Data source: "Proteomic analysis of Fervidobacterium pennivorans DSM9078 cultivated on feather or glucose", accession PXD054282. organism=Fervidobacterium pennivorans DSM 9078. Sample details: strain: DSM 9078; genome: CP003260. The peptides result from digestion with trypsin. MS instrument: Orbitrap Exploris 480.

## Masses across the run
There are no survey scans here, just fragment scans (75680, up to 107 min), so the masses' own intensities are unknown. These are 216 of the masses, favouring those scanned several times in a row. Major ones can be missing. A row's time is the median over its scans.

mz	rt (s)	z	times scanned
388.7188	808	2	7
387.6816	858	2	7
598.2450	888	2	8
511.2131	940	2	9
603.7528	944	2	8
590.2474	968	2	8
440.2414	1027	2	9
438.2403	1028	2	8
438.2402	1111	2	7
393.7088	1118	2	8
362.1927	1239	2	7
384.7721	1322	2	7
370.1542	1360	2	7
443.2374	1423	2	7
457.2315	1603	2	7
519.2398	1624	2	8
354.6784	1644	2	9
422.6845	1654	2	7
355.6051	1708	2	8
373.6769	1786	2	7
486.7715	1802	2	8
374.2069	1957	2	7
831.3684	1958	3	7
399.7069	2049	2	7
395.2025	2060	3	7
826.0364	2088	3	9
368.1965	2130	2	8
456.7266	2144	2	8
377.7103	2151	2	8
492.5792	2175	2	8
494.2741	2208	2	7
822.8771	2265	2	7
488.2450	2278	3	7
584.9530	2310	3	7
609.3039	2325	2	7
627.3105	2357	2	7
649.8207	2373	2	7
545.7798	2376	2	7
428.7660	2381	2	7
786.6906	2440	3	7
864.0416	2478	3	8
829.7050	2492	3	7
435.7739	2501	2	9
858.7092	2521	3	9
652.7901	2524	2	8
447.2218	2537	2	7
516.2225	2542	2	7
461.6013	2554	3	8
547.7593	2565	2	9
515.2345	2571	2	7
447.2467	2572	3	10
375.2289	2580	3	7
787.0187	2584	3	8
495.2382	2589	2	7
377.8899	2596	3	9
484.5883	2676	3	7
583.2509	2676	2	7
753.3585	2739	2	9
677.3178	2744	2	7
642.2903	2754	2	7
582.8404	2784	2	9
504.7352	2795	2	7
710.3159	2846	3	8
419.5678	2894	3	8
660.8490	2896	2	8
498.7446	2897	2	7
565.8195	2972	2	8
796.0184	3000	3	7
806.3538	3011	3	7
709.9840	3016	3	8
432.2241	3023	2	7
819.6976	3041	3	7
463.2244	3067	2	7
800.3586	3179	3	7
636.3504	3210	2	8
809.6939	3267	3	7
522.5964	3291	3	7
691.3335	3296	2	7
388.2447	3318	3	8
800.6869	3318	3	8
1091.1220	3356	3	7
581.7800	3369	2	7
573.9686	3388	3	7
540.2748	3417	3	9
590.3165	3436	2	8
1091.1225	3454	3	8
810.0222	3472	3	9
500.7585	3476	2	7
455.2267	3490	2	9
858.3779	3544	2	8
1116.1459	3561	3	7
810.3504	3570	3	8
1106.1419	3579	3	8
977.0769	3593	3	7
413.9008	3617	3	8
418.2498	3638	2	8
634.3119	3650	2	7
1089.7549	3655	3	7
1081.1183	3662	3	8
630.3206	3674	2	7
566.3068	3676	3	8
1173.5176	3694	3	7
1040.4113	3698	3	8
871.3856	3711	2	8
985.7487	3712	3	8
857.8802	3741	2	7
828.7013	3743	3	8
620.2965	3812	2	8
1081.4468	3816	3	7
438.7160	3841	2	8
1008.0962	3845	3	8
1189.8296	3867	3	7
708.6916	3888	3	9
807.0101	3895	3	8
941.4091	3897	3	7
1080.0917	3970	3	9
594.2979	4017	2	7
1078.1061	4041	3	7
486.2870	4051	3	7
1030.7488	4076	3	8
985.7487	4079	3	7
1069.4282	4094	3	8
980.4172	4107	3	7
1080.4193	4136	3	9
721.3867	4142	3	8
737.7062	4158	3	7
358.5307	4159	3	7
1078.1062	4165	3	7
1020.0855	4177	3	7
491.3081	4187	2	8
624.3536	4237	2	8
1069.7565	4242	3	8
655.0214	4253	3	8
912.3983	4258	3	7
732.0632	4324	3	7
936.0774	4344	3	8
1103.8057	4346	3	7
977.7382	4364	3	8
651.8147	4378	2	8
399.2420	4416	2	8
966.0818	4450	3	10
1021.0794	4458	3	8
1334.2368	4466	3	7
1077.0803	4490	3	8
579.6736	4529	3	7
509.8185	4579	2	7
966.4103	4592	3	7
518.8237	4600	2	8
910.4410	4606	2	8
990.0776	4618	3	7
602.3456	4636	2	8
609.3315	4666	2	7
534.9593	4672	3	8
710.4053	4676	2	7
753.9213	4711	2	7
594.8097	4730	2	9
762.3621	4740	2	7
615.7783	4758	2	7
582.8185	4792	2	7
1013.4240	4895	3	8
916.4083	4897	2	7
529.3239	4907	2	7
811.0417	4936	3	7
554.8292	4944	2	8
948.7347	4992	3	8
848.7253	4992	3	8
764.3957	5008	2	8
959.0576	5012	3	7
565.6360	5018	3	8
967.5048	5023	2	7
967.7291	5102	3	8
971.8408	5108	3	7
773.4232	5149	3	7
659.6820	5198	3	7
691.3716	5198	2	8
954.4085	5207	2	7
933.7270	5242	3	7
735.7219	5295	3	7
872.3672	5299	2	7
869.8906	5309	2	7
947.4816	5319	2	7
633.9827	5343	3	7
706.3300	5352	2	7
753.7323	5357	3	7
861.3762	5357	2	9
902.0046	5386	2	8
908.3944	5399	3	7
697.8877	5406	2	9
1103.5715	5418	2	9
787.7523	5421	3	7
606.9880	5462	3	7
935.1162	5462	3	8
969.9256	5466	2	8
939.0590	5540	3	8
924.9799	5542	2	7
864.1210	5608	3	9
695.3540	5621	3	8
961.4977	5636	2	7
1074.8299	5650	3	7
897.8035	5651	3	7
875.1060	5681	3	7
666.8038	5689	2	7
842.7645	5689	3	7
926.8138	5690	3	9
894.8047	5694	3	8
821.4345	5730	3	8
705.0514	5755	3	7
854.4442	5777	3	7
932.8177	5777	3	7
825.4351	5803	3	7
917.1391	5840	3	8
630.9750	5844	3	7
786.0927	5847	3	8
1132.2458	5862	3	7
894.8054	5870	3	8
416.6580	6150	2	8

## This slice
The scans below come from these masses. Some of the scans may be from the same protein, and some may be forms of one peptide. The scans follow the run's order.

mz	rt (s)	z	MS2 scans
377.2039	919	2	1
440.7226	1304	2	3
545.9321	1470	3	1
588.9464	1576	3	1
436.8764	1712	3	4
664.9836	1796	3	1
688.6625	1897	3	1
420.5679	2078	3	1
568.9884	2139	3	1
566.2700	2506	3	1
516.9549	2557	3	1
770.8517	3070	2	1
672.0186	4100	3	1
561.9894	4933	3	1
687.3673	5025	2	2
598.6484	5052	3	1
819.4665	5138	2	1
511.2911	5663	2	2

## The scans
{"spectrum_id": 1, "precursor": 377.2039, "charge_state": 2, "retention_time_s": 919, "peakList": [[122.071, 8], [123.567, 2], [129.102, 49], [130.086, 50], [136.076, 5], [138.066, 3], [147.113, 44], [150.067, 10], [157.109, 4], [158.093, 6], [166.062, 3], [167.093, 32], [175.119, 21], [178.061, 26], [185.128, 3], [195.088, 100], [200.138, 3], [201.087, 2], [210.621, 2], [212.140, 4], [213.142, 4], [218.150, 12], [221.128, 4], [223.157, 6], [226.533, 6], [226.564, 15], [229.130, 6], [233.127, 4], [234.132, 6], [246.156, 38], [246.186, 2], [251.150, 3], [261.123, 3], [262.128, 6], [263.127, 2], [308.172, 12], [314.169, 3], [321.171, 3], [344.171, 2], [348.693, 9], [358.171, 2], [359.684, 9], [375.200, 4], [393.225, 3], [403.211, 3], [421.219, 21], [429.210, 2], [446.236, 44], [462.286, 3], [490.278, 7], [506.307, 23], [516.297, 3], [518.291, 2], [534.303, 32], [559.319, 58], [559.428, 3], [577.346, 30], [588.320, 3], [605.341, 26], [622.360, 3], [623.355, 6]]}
Top candidate: unassigned

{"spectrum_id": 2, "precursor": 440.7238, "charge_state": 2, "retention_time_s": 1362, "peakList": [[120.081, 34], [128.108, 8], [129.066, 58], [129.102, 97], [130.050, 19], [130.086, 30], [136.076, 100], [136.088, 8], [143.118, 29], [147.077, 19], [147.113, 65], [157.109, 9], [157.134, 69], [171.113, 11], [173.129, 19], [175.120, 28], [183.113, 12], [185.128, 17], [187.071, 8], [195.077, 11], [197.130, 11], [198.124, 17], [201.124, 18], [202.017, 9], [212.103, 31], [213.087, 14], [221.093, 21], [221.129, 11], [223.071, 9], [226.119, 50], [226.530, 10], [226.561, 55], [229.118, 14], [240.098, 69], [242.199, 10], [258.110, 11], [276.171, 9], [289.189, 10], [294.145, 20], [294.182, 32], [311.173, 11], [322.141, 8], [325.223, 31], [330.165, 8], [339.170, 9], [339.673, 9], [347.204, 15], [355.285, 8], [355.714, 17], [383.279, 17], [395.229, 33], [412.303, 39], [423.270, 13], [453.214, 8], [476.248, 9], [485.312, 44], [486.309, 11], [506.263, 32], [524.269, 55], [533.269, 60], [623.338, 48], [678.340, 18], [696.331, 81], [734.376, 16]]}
Top candidate: EQVETFK
Reliability: 95%
Identified fragments: 120.081 = Imm-F, 129.102 = y1-H2O, 130.086 = y1-NH3, 147.113 = y1, 240.098 = b2-H2O, 258.110 = b2, 276.171 = y2-H2O, 294.182 = y2, 330.165 = internal VET, 339.170 = b3-H2O, 395.229 = y3, 506.263 = y4-H2O, 524.269 = y4, 623.338 = y5, 734.376 = y6-NH3

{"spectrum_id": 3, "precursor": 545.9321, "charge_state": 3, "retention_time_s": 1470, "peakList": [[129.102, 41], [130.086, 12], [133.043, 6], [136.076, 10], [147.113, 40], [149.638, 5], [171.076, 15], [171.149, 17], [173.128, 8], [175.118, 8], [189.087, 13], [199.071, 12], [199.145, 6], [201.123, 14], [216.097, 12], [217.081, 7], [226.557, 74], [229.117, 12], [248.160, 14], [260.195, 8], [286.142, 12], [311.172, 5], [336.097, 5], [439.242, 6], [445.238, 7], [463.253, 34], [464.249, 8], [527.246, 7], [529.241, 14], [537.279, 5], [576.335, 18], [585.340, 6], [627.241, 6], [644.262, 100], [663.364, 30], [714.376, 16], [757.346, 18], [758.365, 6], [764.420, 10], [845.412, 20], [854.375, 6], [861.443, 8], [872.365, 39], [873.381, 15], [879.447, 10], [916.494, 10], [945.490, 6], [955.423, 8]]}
Top candidate: RENEDLDTSISQTK
Reliability: 99%
Identified fragments: 129.102 = y1-H2O, 130.086 = y1-NH3, 147.113 = y1, 171.076 = internal TS-H2O, 173.128 = internal SI-CO, 189.087 = internal TS, 199.071 = internal DT-H2O, 201.123 = internal SI, 216.097 = internal SQ, 217.081 = internal DT, 229.117 = internal DL, 248.160 = y2, 445.238 = y4-H2O, 463.253 = y4, 529.241 = b4, 576.335 = y5, 627.241 = b5-NH3, 644.262 = b5, 663.364 = y6, 757.346 = b6, 764.420 = y7, 854.375 = b7-H2O, 861.443 = y8-H2O, 872.365 = b7, 879.447 = y8, 955.423 = b8-H2O

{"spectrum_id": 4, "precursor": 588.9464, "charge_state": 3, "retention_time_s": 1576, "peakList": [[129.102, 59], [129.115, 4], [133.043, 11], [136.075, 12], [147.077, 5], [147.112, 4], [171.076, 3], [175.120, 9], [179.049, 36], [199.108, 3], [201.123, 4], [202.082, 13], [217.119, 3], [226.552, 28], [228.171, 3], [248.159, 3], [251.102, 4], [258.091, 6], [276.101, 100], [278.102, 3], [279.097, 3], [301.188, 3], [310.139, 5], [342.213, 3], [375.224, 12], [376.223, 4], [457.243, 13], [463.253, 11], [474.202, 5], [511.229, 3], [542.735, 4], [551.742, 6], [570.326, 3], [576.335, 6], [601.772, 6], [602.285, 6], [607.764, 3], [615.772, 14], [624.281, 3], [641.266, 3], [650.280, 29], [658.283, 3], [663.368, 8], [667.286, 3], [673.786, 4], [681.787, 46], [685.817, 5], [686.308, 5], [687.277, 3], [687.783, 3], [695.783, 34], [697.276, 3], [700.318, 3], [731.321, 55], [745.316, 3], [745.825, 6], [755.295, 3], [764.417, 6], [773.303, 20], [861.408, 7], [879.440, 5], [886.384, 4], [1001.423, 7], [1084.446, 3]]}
Compared with scan 3, the neutral mass is about 129.04 Da heavier. The peaks in common include scan 3's y1, y2, y4, y5, y6, y7 and y8. Shifted by that mass: that scan's b4 to 658.283 (b5 here), b5 to 773.303 (b6 here), b6 to 886.384 (b7 here), b7 to 1001.423 (b8 here).
Top candidate: ERENEDLDTSISQTK
Reliability: 99%
Identified fragments: 129.102 = y1-H2O, 129.115 = Imm-R, 147.112 = y1, 248.159 = y2, 376.223 = y3, 463.253 = y4, 511.229 = b4-H2O, 542.735 = b9-H2O 2+, 551.742 = b9 2+, 576.335 = y5, 658.283 = b5, 663.368 = y6, 686.308 = b12-H2O 2+, 745.316 = a6, 755.295 = b6-H2O, 764.417 = y7, 773.303 = b6, 879.440 = y8, 886.384 = b7, 1001.423 = b8, 1084.446 = b9-H2O

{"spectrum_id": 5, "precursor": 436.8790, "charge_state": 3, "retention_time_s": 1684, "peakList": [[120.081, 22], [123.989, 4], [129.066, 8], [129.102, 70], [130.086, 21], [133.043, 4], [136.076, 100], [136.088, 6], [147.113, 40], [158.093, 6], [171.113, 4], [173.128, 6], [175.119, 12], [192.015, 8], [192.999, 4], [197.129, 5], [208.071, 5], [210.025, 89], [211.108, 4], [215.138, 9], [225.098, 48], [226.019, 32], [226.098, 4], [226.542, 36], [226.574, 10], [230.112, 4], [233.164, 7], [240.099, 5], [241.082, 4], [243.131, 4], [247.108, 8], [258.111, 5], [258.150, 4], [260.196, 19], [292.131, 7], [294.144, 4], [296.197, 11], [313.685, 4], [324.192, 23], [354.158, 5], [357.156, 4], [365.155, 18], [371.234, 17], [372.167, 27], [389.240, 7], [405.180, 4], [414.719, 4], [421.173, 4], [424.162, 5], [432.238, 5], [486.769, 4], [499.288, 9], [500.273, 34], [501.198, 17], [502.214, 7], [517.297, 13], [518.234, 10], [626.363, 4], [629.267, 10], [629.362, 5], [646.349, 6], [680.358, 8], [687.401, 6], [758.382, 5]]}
Top candidate: SHFEQYQELK
Reliability: 99%
Identified fragments: 120.081 = Imm-F, 129.102 = y1-H2O, 130.086 = y1-NH3, 136.076 = Imm-Y, 147.113 = y1, 225.098 = b2, 230.112 = internal EQ-CO, 240.099 = internal EQ-H2O, 258.111 = internal EQ, 260.196 = y2, 292.131 = internal QY, 354.158 = b3-H2O, 372.167 = b3, 389.240 = y3, 405.180 = internal FEQ, 421.173 = internal EQY, 499.288 = y4-H2O, 500.273 = y4-NH3, 517.297 = y4, 629.267 = b5, 680.358 = y5

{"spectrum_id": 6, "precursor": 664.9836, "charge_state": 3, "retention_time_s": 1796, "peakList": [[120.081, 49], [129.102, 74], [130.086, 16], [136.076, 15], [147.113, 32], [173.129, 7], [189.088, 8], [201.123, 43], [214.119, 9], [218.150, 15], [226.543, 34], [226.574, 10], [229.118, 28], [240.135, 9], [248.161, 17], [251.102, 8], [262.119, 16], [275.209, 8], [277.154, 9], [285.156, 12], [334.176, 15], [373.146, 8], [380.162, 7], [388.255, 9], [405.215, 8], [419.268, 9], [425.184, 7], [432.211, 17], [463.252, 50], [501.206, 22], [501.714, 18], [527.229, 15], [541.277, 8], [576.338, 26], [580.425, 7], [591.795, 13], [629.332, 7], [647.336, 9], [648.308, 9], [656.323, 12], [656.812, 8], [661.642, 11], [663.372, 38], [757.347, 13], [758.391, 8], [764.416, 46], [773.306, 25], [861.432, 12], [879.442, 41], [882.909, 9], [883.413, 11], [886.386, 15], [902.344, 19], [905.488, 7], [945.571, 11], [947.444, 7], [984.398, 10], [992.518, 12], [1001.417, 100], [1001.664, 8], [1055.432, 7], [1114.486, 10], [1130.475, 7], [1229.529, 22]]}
Compared with scan 4, this peptide measures about 228.11 Da heavier. Shared peaks include that scan's y1, y2, y4, y5, y6, y7 and y8. Shifted by that mass: that scan's b5 to 886.386 (b7 here), b6 to 1001.417 (b8 here), b8 to 1229.529 (b10 here).
Top candidate: VEERENEDLDTSISQTK
Reliability: 99%
Identified fragments: 129.102 = y1-H2O, 130.086 = y1-NH3, 147.113 = y1, 189.088 = internal TS, 201.123 = a2, 229.118 = b2, 248.161 = y2, 463.252 = y4, 501.206 = b8 2+, 576.338 = y5, 663.372 = y6, 757.347 = b6, 764.416 = y7, 861.432 = y8-H2O, 879.442 = y8, 882.909 = y15 2+, 883.413 = y15 2+ isotope, 886.386 = b7, 947.444 = y16 2+, 984.398 = b8-NH3, 992.518 = y9, 1001.417 = b8, 1229.529 = b10

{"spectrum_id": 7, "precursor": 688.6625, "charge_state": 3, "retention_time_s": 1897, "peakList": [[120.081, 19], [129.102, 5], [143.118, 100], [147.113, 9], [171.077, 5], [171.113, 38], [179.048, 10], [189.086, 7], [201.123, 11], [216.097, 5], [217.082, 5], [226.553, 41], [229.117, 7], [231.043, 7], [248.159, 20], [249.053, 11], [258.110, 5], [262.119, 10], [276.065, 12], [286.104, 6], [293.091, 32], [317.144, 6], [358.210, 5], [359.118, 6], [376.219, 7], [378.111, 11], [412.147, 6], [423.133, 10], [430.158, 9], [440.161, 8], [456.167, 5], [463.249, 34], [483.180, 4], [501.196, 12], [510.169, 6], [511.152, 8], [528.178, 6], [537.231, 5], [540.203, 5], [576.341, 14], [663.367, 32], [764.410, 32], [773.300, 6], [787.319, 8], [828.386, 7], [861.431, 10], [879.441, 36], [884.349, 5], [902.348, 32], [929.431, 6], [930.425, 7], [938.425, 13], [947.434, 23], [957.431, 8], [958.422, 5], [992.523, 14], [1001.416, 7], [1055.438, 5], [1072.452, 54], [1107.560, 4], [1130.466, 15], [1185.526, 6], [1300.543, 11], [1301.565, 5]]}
Against scan 6, this peptide measures about 71.04 Da heavier. Shared peaks include scan 6's y2, y4, y5, y6, y7, y8, y9 and y16 2+. Shifted by that mass: that scan's b6 to 828.386 (b7 here), b7 to 957.431 (b8 here), b8 to 1072.452 (b9 here), b10 to 1300.543 (b11 here).
Top candidate: AVEERENEDLDTSISQTK
Reliability: 99%
Identified fragments: 129.102 = y1-H2O, 143.118 = a2, 147.113 = y1, 171.077 = internal TS-H2O, 171.113 = b2, 189.086 = internal TS, 201.123 = internal SI, 216.097 = internal SQ, 217.082 = internal DT, 229.117 = internal VE, 248.159 = y2, 317.144 = internal SQT, 358.210 = y3-H2O, 359.118 = internal NED, 376.219 = y3, 463.249 = y4, 576.341 = y5, 663.367 = y6, 764.410 = y7, 828.386 = b7, 861.431 = y8-H2O, 879.441 = y8, 929.431 = a8, 938.425 = y16-H2O 2+, 947.434 = y16 2+, 957.431 = b8, 992.523 = y9, 1055.438 = b9-NH3, 1072.452 = b9, 1107.560 = y10, 1185.526 = b10, 1300.543 = b11

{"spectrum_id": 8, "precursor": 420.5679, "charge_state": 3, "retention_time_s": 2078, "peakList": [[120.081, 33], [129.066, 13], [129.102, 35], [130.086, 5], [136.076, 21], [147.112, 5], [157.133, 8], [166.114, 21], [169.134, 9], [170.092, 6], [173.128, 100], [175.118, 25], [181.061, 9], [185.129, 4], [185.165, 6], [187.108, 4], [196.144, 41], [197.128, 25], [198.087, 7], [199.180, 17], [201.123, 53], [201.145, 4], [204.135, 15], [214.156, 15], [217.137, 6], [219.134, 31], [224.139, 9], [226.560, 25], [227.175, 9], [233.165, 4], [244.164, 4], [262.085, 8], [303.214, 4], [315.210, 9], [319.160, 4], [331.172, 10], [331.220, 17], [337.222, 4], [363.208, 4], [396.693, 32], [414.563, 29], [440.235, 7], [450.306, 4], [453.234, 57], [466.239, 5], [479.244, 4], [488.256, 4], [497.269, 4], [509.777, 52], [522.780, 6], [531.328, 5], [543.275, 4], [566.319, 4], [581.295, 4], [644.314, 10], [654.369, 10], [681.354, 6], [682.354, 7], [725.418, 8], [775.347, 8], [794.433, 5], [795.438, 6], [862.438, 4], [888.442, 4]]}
Top candidate: QIILMTNDRR
Reliability: 99%
Identified fragments: 166.114 = y2 2+, 175.118 = y1, 214.156 = a2, 224.139 = b2-H2O, 331.172 = y5 2+, 331.220 = y2, 337.222 = b3-H2O, 396.693 = y6 2+, 414.563 = prec-H2O 3+, 450.306 = b4-H2O, 453.234 = y7 2+, 509.777 = y8 2+, 566.319 = y9 2+, 644.314 = y5-NH3, 775.347 = y6-NH3, 888.442 = y7-NH3

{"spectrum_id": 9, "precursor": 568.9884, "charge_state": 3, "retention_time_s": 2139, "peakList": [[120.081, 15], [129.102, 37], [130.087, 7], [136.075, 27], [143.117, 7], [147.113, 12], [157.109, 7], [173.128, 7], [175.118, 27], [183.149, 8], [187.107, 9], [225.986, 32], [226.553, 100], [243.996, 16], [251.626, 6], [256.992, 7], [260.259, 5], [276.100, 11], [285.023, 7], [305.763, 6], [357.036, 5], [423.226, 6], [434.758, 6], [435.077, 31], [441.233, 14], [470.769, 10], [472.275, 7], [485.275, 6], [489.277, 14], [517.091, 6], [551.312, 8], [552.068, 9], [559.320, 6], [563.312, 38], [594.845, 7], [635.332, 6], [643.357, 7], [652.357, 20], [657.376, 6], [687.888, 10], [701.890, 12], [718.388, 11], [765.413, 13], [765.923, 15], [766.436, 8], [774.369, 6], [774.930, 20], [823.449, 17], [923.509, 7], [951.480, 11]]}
Top candidate: RLSQLRGEYLSVQR
Reliability: 99%
Identified fragments: 136.075 = Imm-Y, 157.109 = y1-H2O, 175.118 = y1, 470.769 = b8 2+, 485.275 = b4, 489.277 = y4, 563.312 = prec-NH3 3+, 643.357 = b11-H2O 2+, 652.357 = b11 2+, 701.890 = b12 2+, 718.388 = y12 2+, 765.413 = y6, 765.923 = b13 2+, 774.930 = y13 2+, 923.509 = b8-NH3, 951.480 = y8

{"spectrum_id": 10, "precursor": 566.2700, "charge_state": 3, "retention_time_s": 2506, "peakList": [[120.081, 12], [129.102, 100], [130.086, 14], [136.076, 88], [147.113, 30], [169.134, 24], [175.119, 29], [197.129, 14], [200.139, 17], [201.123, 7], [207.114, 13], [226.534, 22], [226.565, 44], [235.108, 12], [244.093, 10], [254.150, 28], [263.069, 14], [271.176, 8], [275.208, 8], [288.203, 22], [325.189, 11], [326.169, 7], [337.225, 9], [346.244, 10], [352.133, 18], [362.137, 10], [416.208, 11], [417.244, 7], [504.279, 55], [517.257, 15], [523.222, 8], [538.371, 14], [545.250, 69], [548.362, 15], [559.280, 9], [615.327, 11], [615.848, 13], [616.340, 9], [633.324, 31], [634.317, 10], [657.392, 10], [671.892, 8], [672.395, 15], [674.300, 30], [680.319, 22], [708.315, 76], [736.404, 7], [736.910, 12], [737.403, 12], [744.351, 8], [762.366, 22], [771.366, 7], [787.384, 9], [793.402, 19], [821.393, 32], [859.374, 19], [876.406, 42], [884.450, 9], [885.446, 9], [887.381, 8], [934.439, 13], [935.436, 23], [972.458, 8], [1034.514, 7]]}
Top candidate: RVC[Carbamidomethyl]EYLNEESELR
Reliability: 99%
Identified fragments: 120.081 = b2-NH3 2+, 136.076 = Imm-Y, 175.119 = y1, 244.093 = internal NE, 271.176 = y2-NH3, 288.203 = y2, 416.208 = b3, 417.244 = y3, 504.279 = y4, 517.257 = a4, 545.250 = b4, 633.324 = y5, 680.319 = a5, 708.315 = b5, 744.351 = y6-H2O, 762.366 = y6, 793.402 = a6, 821.393 = b6, 859.374 = y7-NH3, 876.406 = y7, 935.436 = b7, 972.458 = y8-NH3

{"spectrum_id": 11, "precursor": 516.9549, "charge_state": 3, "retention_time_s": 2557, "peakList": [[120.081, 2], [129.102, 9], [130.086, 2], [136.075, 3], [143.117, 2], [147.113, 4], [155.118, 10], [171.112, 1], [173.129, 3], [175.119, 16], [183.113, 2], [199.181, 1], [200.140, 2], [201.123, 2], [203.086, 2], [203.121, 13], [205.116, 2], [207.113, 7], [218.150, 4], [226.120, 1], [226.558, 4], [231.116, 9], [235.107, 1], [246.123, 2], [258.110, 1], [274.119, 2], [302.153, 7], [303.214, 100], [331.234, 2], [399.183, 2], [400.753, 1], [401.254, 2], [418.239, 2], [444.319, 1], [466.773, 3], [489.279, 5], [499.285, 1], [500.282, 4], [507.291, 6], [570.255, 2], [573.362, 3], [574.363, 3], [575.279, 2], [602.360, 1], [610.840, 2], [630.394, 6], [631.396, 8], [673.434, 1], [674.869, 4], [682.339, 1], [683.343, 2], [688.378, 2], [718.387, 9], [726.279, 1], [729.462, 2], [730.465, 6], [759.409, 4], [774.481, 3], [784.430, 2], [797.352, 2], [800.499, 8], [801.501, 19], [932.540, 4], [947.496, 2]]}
Against scan 9, the neutral mass is about 156.10 Da lighter. The peaks in common include that scan's y1, y4 and y12 2+.
Top candidate: LSQLRGEYLSVQR
Reliability: 90%
Identified fragments: 136.075 = Imm-Y, 173.129 = a2, 175.119 = y1, 183.113 = b2-H2O, 201.123 = b2, 489.279 = y4, 602.360 = y5, 610.840 = y10 2+, 674.869 = y11 2+, 718.387 = y12 2+, 784.430 = b7, 947.496 = b8

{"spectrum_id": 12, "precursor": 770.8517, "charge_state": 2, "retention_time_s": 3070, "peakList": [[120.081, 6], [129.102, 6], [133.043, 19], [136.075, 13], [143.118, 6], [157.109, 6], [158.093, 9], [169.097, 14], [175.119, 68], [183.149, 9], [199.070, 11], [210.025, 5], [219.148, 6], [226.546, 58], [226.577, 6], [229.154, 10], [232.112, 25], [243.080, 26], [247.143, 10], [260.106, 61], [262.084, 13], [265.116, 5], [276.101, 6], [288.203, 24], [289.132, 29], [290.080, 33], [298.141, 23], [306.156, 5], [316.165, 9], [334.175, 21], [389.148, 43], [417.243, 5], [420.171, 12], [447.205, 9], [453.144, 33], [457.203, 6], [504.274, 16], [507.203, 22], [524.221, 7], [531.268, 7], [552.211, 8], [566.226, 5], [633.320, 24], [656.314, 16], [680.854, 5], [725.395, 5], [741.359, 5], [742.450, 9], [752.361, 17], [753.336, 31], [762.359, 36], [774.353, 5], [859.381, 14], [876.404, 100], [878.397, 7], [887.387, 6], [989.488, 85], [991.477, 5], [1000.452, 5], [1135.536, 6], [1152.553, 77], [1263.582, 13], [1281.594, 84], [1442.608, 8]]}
Relative to scan 10, the neutral mass is about 156.10 Da lighter. Shared peaks include that scan's y1, y2, y3, y4, y5, y6 and y7. Shifted by that mass: that scan's b3 to 260.106 (b2 here), b4 to 389.148 (b3 here), b5 to 552.211 (b4 here).
Top candidate: VC[Carbamidomethyl]EYLNEESELR
Reliability: 99%
Identified fragments: 133.043 = Imm-C(cam), 136.075 = Imm-Y, 157.109 = y1-H2O, 158.093 = y1-NH3, 175.119 = y1, 232.112 = a2, 260.106 = b2, 262.084 = internal C[Carbamidomethyl]E-CO, 288.203 = y2, 290.080 = internal C[Carbamidomethyl]E, 389.148 = b3, 417.243 = y3, 453.144 = internal C[Carbamidomethyl]EY, 504.274 = y4, 552.211 = b4, 566.226 = internal C[Carbamidomethyl]EYL, 633.320 = y5, 762.359 = y6, 859.381 = y7-NH3, 876.404 = y7, 989.488 = y8, 1152.553 = y9, 1263.582 = y10-H2O, 1281.594 = y10

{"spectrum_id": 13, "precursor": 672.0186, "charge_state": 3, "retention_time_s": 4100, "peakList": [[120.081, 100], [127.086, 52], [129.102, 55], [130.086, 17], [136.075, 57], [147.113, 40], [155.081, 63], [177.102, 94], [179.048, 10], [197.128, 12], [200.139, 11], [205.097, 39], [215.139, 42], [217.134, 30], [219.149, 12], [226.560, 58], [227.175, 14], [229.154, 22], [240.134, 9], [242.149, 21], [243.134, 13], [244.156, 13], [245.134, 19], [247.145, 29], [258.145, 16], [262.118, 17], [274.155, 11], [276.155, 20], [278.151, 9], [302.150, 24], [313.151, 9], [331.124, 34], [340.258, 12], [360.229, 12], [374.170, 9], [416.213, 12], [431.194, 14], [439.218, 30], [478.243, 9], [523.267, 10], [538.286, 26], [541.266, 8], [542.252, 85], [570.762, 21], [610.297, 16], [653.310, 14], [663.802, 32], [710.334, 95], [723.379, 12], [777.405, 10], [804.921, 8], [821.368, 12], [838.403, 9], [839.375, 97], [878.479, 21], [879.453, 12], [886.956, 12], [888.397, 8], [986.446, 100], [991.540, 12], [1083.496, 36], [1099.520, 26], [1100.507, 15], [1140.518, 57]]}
Top candidate: ELYSSKDSLLTELKEMK
Reliability: 90%
Identified fragments: 129.102 = y1-H2O, 130.086 = y1-NH3, 136.075 = Imm-Y, 147.113 = y1, 215.139 = a2, 243.134 = b2, 278.151 = y2, 777.405 = y6, 804.921 = y14 2+, 878.479 = y7, 991.540 = y8

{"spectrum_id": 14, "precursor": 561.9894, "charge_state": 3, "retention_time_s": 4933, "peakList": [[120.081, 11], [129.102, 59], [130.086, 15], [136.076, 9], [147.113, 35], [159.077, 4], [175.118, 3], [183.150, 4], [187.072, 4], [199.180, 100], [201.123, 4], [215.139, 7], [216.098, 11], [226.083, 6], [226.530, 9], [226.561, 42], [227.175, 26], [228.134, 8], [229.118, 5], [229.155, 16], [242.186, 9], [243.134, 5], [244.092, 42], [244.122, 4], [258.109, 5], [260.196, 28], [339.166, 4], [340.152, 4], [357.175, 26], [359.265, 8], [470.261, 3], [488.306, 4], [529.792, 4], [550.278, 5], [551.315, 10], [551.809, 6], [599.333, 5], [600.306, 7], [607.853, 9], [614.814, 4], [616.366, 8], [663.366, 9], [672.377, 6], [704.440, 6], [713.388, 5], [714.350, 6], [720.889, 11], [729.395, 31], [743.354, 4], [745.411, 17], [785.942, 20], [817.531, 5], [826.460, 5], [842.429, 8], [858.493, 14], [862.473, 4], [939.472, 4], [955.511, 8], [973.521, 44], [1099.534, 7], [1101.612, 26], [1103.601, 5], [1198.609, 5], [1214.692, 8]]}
Top candidate: LLNELKDIEQEVIK
Reliability: 99%
Identified fragments: 129.102 = y1-H2O, 130.086 = y1-NH3, 147.113 = y1, 199.180 = a2, 201.123 = internal DI-CO, 215.139 = internal EL-CO, 216.098 = internal NE-CO, 226.083 = internal NE-H2O, 227.175 = b2, 228.134 = internal LN, 229.118 = internal DI, 242.186 = y2-H2O, 243.134 = internal EL, 244.092 = internal NE, 258.109 = internal EQ, 260.196 = y2, 339.166 = internal LNE-H2O, 357.175 = internal LNE, 359.265 = y3, 470.261 = b4, 488.306 = y4, 551.315 = y9 2+, 599.333 = y5-NH3, 607.853 = y10 2+, 616.366 = y5, 663.366 = y11-H2O 2+, 672.377 = y11 2+, 720.889 = y12-NH3 2+, 729.395 = y12 2+, 745.411 = y6, 785.942 = y13 2+, 826.460 = b7, 858.493 = y7, 955.511 = y8-H2O, 973.521 = y8, 1101.612 = y9, 1214.692 = y10

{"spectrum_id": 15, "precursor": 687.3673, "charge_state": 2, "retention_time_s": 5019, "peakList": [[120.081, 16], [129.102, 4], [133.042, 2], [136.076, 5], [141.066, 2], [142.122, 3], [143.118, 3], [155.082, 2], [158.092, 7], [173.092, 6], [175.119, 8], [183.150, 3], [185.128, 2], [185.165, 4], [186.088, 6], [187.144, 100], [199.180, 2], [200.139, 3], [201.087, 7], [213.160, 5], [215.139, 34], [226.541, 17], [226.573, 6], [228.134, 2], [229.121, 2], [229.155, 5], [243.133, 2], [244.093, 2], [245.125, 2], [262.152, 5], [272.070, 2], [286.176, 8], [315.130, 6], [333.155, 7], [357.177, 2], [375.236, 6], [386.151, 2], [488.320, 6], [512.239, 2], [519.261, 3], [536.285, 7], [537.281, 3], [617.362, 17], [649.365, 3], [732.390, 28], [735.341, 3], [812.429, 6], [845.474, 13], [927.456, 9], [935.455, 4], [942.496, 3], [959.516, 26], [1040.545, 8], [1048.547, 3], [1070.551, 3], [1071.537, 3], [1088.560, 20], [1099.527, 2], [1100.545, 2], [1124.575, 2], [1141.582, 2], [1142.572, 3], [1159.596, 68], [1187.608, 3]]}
Top candidate: TIAENLDEILSR
Reliability: 99%
Identified fragments: 158.092 = y1-NH3, 173.092 = internal AE-CO, 175.119 = y1, 185.128 = internal IA, 187.144 = a2, 200.139 = internal NL-CO, 201.087 = internal AE, 215.139 = b2, 228.134 = internal NL, 229.121 = internal LD, 243.133 = internal EI, 244.093 = internal EN, 245.125 = y2-NH3, 262.152 = y2, 286.176 = b3, 315.130 = internal AEN, 357.177 = internal ENL, 375.236 = y3, 488.320 = y4, 512.239 = b5-NH3, 617.362 = y5, 732.390 = y6, 845.474 = y7, 942.496 = y8-NH3, 959.516 = y8, 1070.551 = y9-H2O, 1071.537 = y9-NH3, 1088.560 = y9, 1141.582 = y10-H2O, 1142.572 = y10-NH3, 1159.596 = y10
Likely also present: NAFLDYIPTYR, 2+, precursor 686.85. Ions: 186.088 = b2, 333.155 = b3, 536.285 = y4, 649.365 = y5, 812.429 = y6, 927.456 = y7, 1040.545 = y8, 1187.608 = y9

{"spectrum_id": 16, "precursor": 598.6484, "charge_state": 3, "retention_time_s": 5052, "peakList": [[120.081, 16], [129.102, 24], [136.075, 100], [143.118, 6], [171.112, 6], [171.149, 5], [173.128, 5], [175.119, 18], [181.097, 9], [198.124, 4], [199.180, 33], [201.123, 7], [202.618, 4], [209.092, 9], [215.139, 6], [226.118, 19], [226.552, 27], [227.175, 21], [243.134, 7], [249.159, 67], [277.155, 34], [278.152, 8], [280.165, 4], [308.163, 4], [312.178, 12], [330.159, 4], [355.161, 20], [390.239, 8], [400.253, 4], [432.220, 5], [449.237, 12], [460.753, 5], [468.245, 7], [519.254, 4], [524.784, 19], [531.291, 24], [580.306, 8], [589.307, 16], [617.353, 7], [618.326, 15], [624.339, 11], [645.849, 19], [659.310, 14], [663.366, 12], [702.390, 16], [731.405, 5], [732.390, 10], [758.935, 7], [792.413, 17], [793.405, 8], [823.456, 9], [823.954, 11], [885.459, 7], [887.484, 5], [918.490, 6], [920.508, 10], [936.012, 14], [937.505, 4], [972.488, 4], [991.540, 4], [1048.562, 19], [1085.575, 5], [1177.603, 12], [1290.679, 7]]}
Compared with scan 15, the neutral mass is about 420.20 Da heavier. Shared peaks include scan 15's y1, y5 and y6.
Top candidate: EYKTIAENLDEILSR
Reliability: 90%
Identified fragments: 136.075 = Imm-Y, 175.119 = y1, 580.306 = y10 2+, 617.353 = y5, 732.390 = y6, 823.954 = y14-H2O 2+

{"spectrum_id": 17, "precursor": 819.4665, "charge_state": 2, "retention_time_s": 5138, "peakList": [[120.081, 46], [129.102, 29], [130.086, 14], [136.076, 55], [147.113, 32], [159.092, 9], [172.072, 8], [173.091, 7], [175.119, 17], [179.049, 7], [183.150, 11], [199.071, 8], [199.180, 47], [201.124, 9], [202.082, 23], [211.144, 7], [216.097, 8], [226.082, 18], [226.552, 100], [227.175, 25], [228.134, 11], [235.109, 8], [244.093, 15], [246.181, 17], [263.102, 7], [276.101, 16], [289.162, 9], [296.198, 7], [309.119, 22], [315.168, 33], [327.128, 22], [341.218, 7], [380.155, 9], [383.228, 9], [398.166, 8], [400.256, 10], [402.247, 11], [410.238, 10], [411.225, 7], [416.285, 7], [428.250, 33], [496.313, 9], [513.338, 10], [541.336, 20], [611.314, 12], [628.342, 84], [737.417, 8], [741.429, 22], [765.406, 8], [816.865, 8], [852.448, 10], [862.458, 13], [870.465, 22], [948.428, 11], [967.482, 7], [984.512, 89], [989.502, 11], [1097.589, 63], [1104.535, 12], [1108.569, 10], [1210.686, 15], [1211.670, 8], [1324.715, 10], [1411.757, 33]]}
Top candidate: IISNLINEIPEINR
Reliability: 99%
Identified fragments: 175.119 = y1, 183.150 = internal IP-CO, 199.180 = a2, 201.124 = internal IS, 202.082 = internal SN, 211.144 = internal IP, 216.097 = internal NE-CO, 226.082 = internal NE-H2O, 227.175 = b2, 228.134 = internal NL, 244.093 = internal NE, 289.162 = y2, 296.198 = b3-H2O, 315.168 = internal ISN, 341.218 = internal NLI, 400.256 = a4, 402.247 = y3, 410.238 = b4-H2O, 411.225 = b4-NH3, 428.250 = b4, 513.338 = a5, 541.336 = b5, 611.314 = y5-NH3, 628.342 = y5, 741.429 = y6, 870.465 = y7, 967.482 = y8-NH3, 984.512 = y8, 1097.589 = y9, 1210.686 = y10, 1324.715 = y11, 1411.757 = y12

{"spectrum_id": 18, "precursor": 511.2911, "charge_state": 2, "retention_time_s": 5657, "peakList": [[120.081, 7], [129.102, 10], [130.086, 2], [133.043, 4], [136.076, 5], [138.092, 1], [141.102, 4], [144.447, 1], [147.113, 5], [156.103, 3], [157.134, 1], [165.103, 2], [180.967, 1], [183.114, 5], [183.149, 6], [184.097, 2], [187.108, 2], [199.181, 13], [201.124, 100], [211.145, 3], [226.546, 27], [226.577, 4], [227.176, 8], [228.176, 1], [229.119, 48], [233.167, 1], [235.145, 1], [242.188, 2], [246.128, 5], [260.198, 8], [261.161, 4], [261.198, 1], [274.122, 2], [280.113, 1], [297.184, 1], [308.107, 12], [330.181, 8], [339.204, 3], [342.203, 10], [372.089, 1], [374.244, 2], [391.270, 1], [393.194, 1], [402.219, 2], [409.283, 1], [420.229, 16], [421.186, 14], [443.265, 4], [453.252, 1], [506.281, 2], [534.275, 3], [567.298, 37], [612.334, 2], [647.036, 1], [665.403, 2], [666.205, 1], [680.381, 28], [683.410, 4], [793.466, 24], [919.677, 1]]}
Top candidate: DLLIFC[Carbamidomethyl]IK
Reliability: 99%
Identified fragments: 120.081 = Imm-F, 129.102 = y1-H2O, 130.086 = y1-NH3, 133.043 = Imm-C(cam), 147.113 = y1, 199.181 = internal LL-CO, 201.124 = a2, 227.176 = internal LL, 229.119 = b2, 233.167 = internal IF-CO, 242.188 = y2-H2O, 246.128 = internal C[Carbamidomethyl]I-CO, 260.198 = y2, 261.161 = internal IF, 274.122 = internal C[Carbamidomethyl]I, 280.113 = internal FC[Carbamidomethyl]-CO, 308.107 = internal FC[Carbamidomethyl], 342.203 = b3, 374.244 = internal LIF, 402.219 = y3-H2O, 420.229 = y3, 534.275 = internal LIFC[Carbamidomethyl], 567.298 = y4, 680.381 = y5, 793.466 = y6

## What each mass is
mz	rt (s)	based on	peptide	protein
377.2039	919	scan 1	not assigned	-
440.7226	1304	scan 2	EQVETFK	Rad50/SbcC-type AAA domain-containing protein (H9UCA7)
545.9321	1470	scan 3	RENEDLDTSISQTK	Rad50/SbcC-type AAA domain-containing protein (H9UCA7)
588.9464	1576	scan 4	ERENEDLDTSISQTK	Rad50/SbcC-type AAA domain-containing protein (H9UCA7)
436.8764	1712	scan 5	SHFEQYQELK	Rad50/SbcC-type AAA domain-containing protein (H9UCA7)
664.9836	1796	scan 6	VEERENEDLDTSISQTK	Rad50/SbcC-type AAA domain-containing protein (H9UCA7)
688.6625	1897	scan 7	AVEERENEDLDTSISQTK	Rad50/SbcC-type AAA domain-containing protein (H9UCA7)
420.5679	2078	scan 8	QIILMTNDRR	Rad50/SbcC-type AAA domain-containing protein (H9UCA7)
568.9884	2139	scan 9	RLSQLRGEYLSVQR	Rad50/SbcC-type AAA domain-containing protein (H9UCA7)
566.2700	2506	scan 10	RVC[Carbamidomethyl]EYLNEESELR	Rad50/SbcC-type AAA domain-containing protein (H9UCA7)
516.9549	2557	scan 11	LSQLRGEYLSVQR	Rad50/SbcC-type AAA domain-containing protein (H9UCA7)
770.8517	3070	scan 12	VC[Carbamidomethyl]EYLNEESELR	Rad50/SbcC-type AAA domain-containing protein (H9UCA7)
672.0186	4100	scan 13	ELYSSKDSLLTELKEMK	Rad50/SbcC-type AAA domain-containing protein (H9UCA7)
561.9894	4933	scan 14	LLNELKDIEQEVIK	Rad50/SbcC-type AAA domain-containing protein (H9UCA7)
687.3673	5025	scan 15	TIAENLDEILSR	Rad50/SbcC-type AAA domain-containing protein (H9UCA7)
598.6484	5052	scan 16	EYKTIAENLDEILSR	Rad50/SbcC-type AAA domain-containing protein (H9UCA7)
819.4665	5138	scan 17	IISNLINEIPEINR	Rad50/SbcC-type AAA domain-containing protein (H9UCA7)
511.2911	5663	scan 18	DLLIFC[Carbamidomethyl]IK	Rad50/SbcC-type AAA domain-containing protein (H9UCA7)

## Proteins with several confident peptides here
- Scans 2, 3, 4, 5, 6, 7, 8, 9, 10, 11, 12, 13, 14, 15, 16, 17 and 18: 17 peptides of Rad50/SbcC-type AAA domain-containing protein (Ferpe_1043, H9UCA7). These scans cover residues 483-496, 537-565, 571-587, 600-617, 622-638, 667-680, 744-751 and 781-803 of its 819 residues.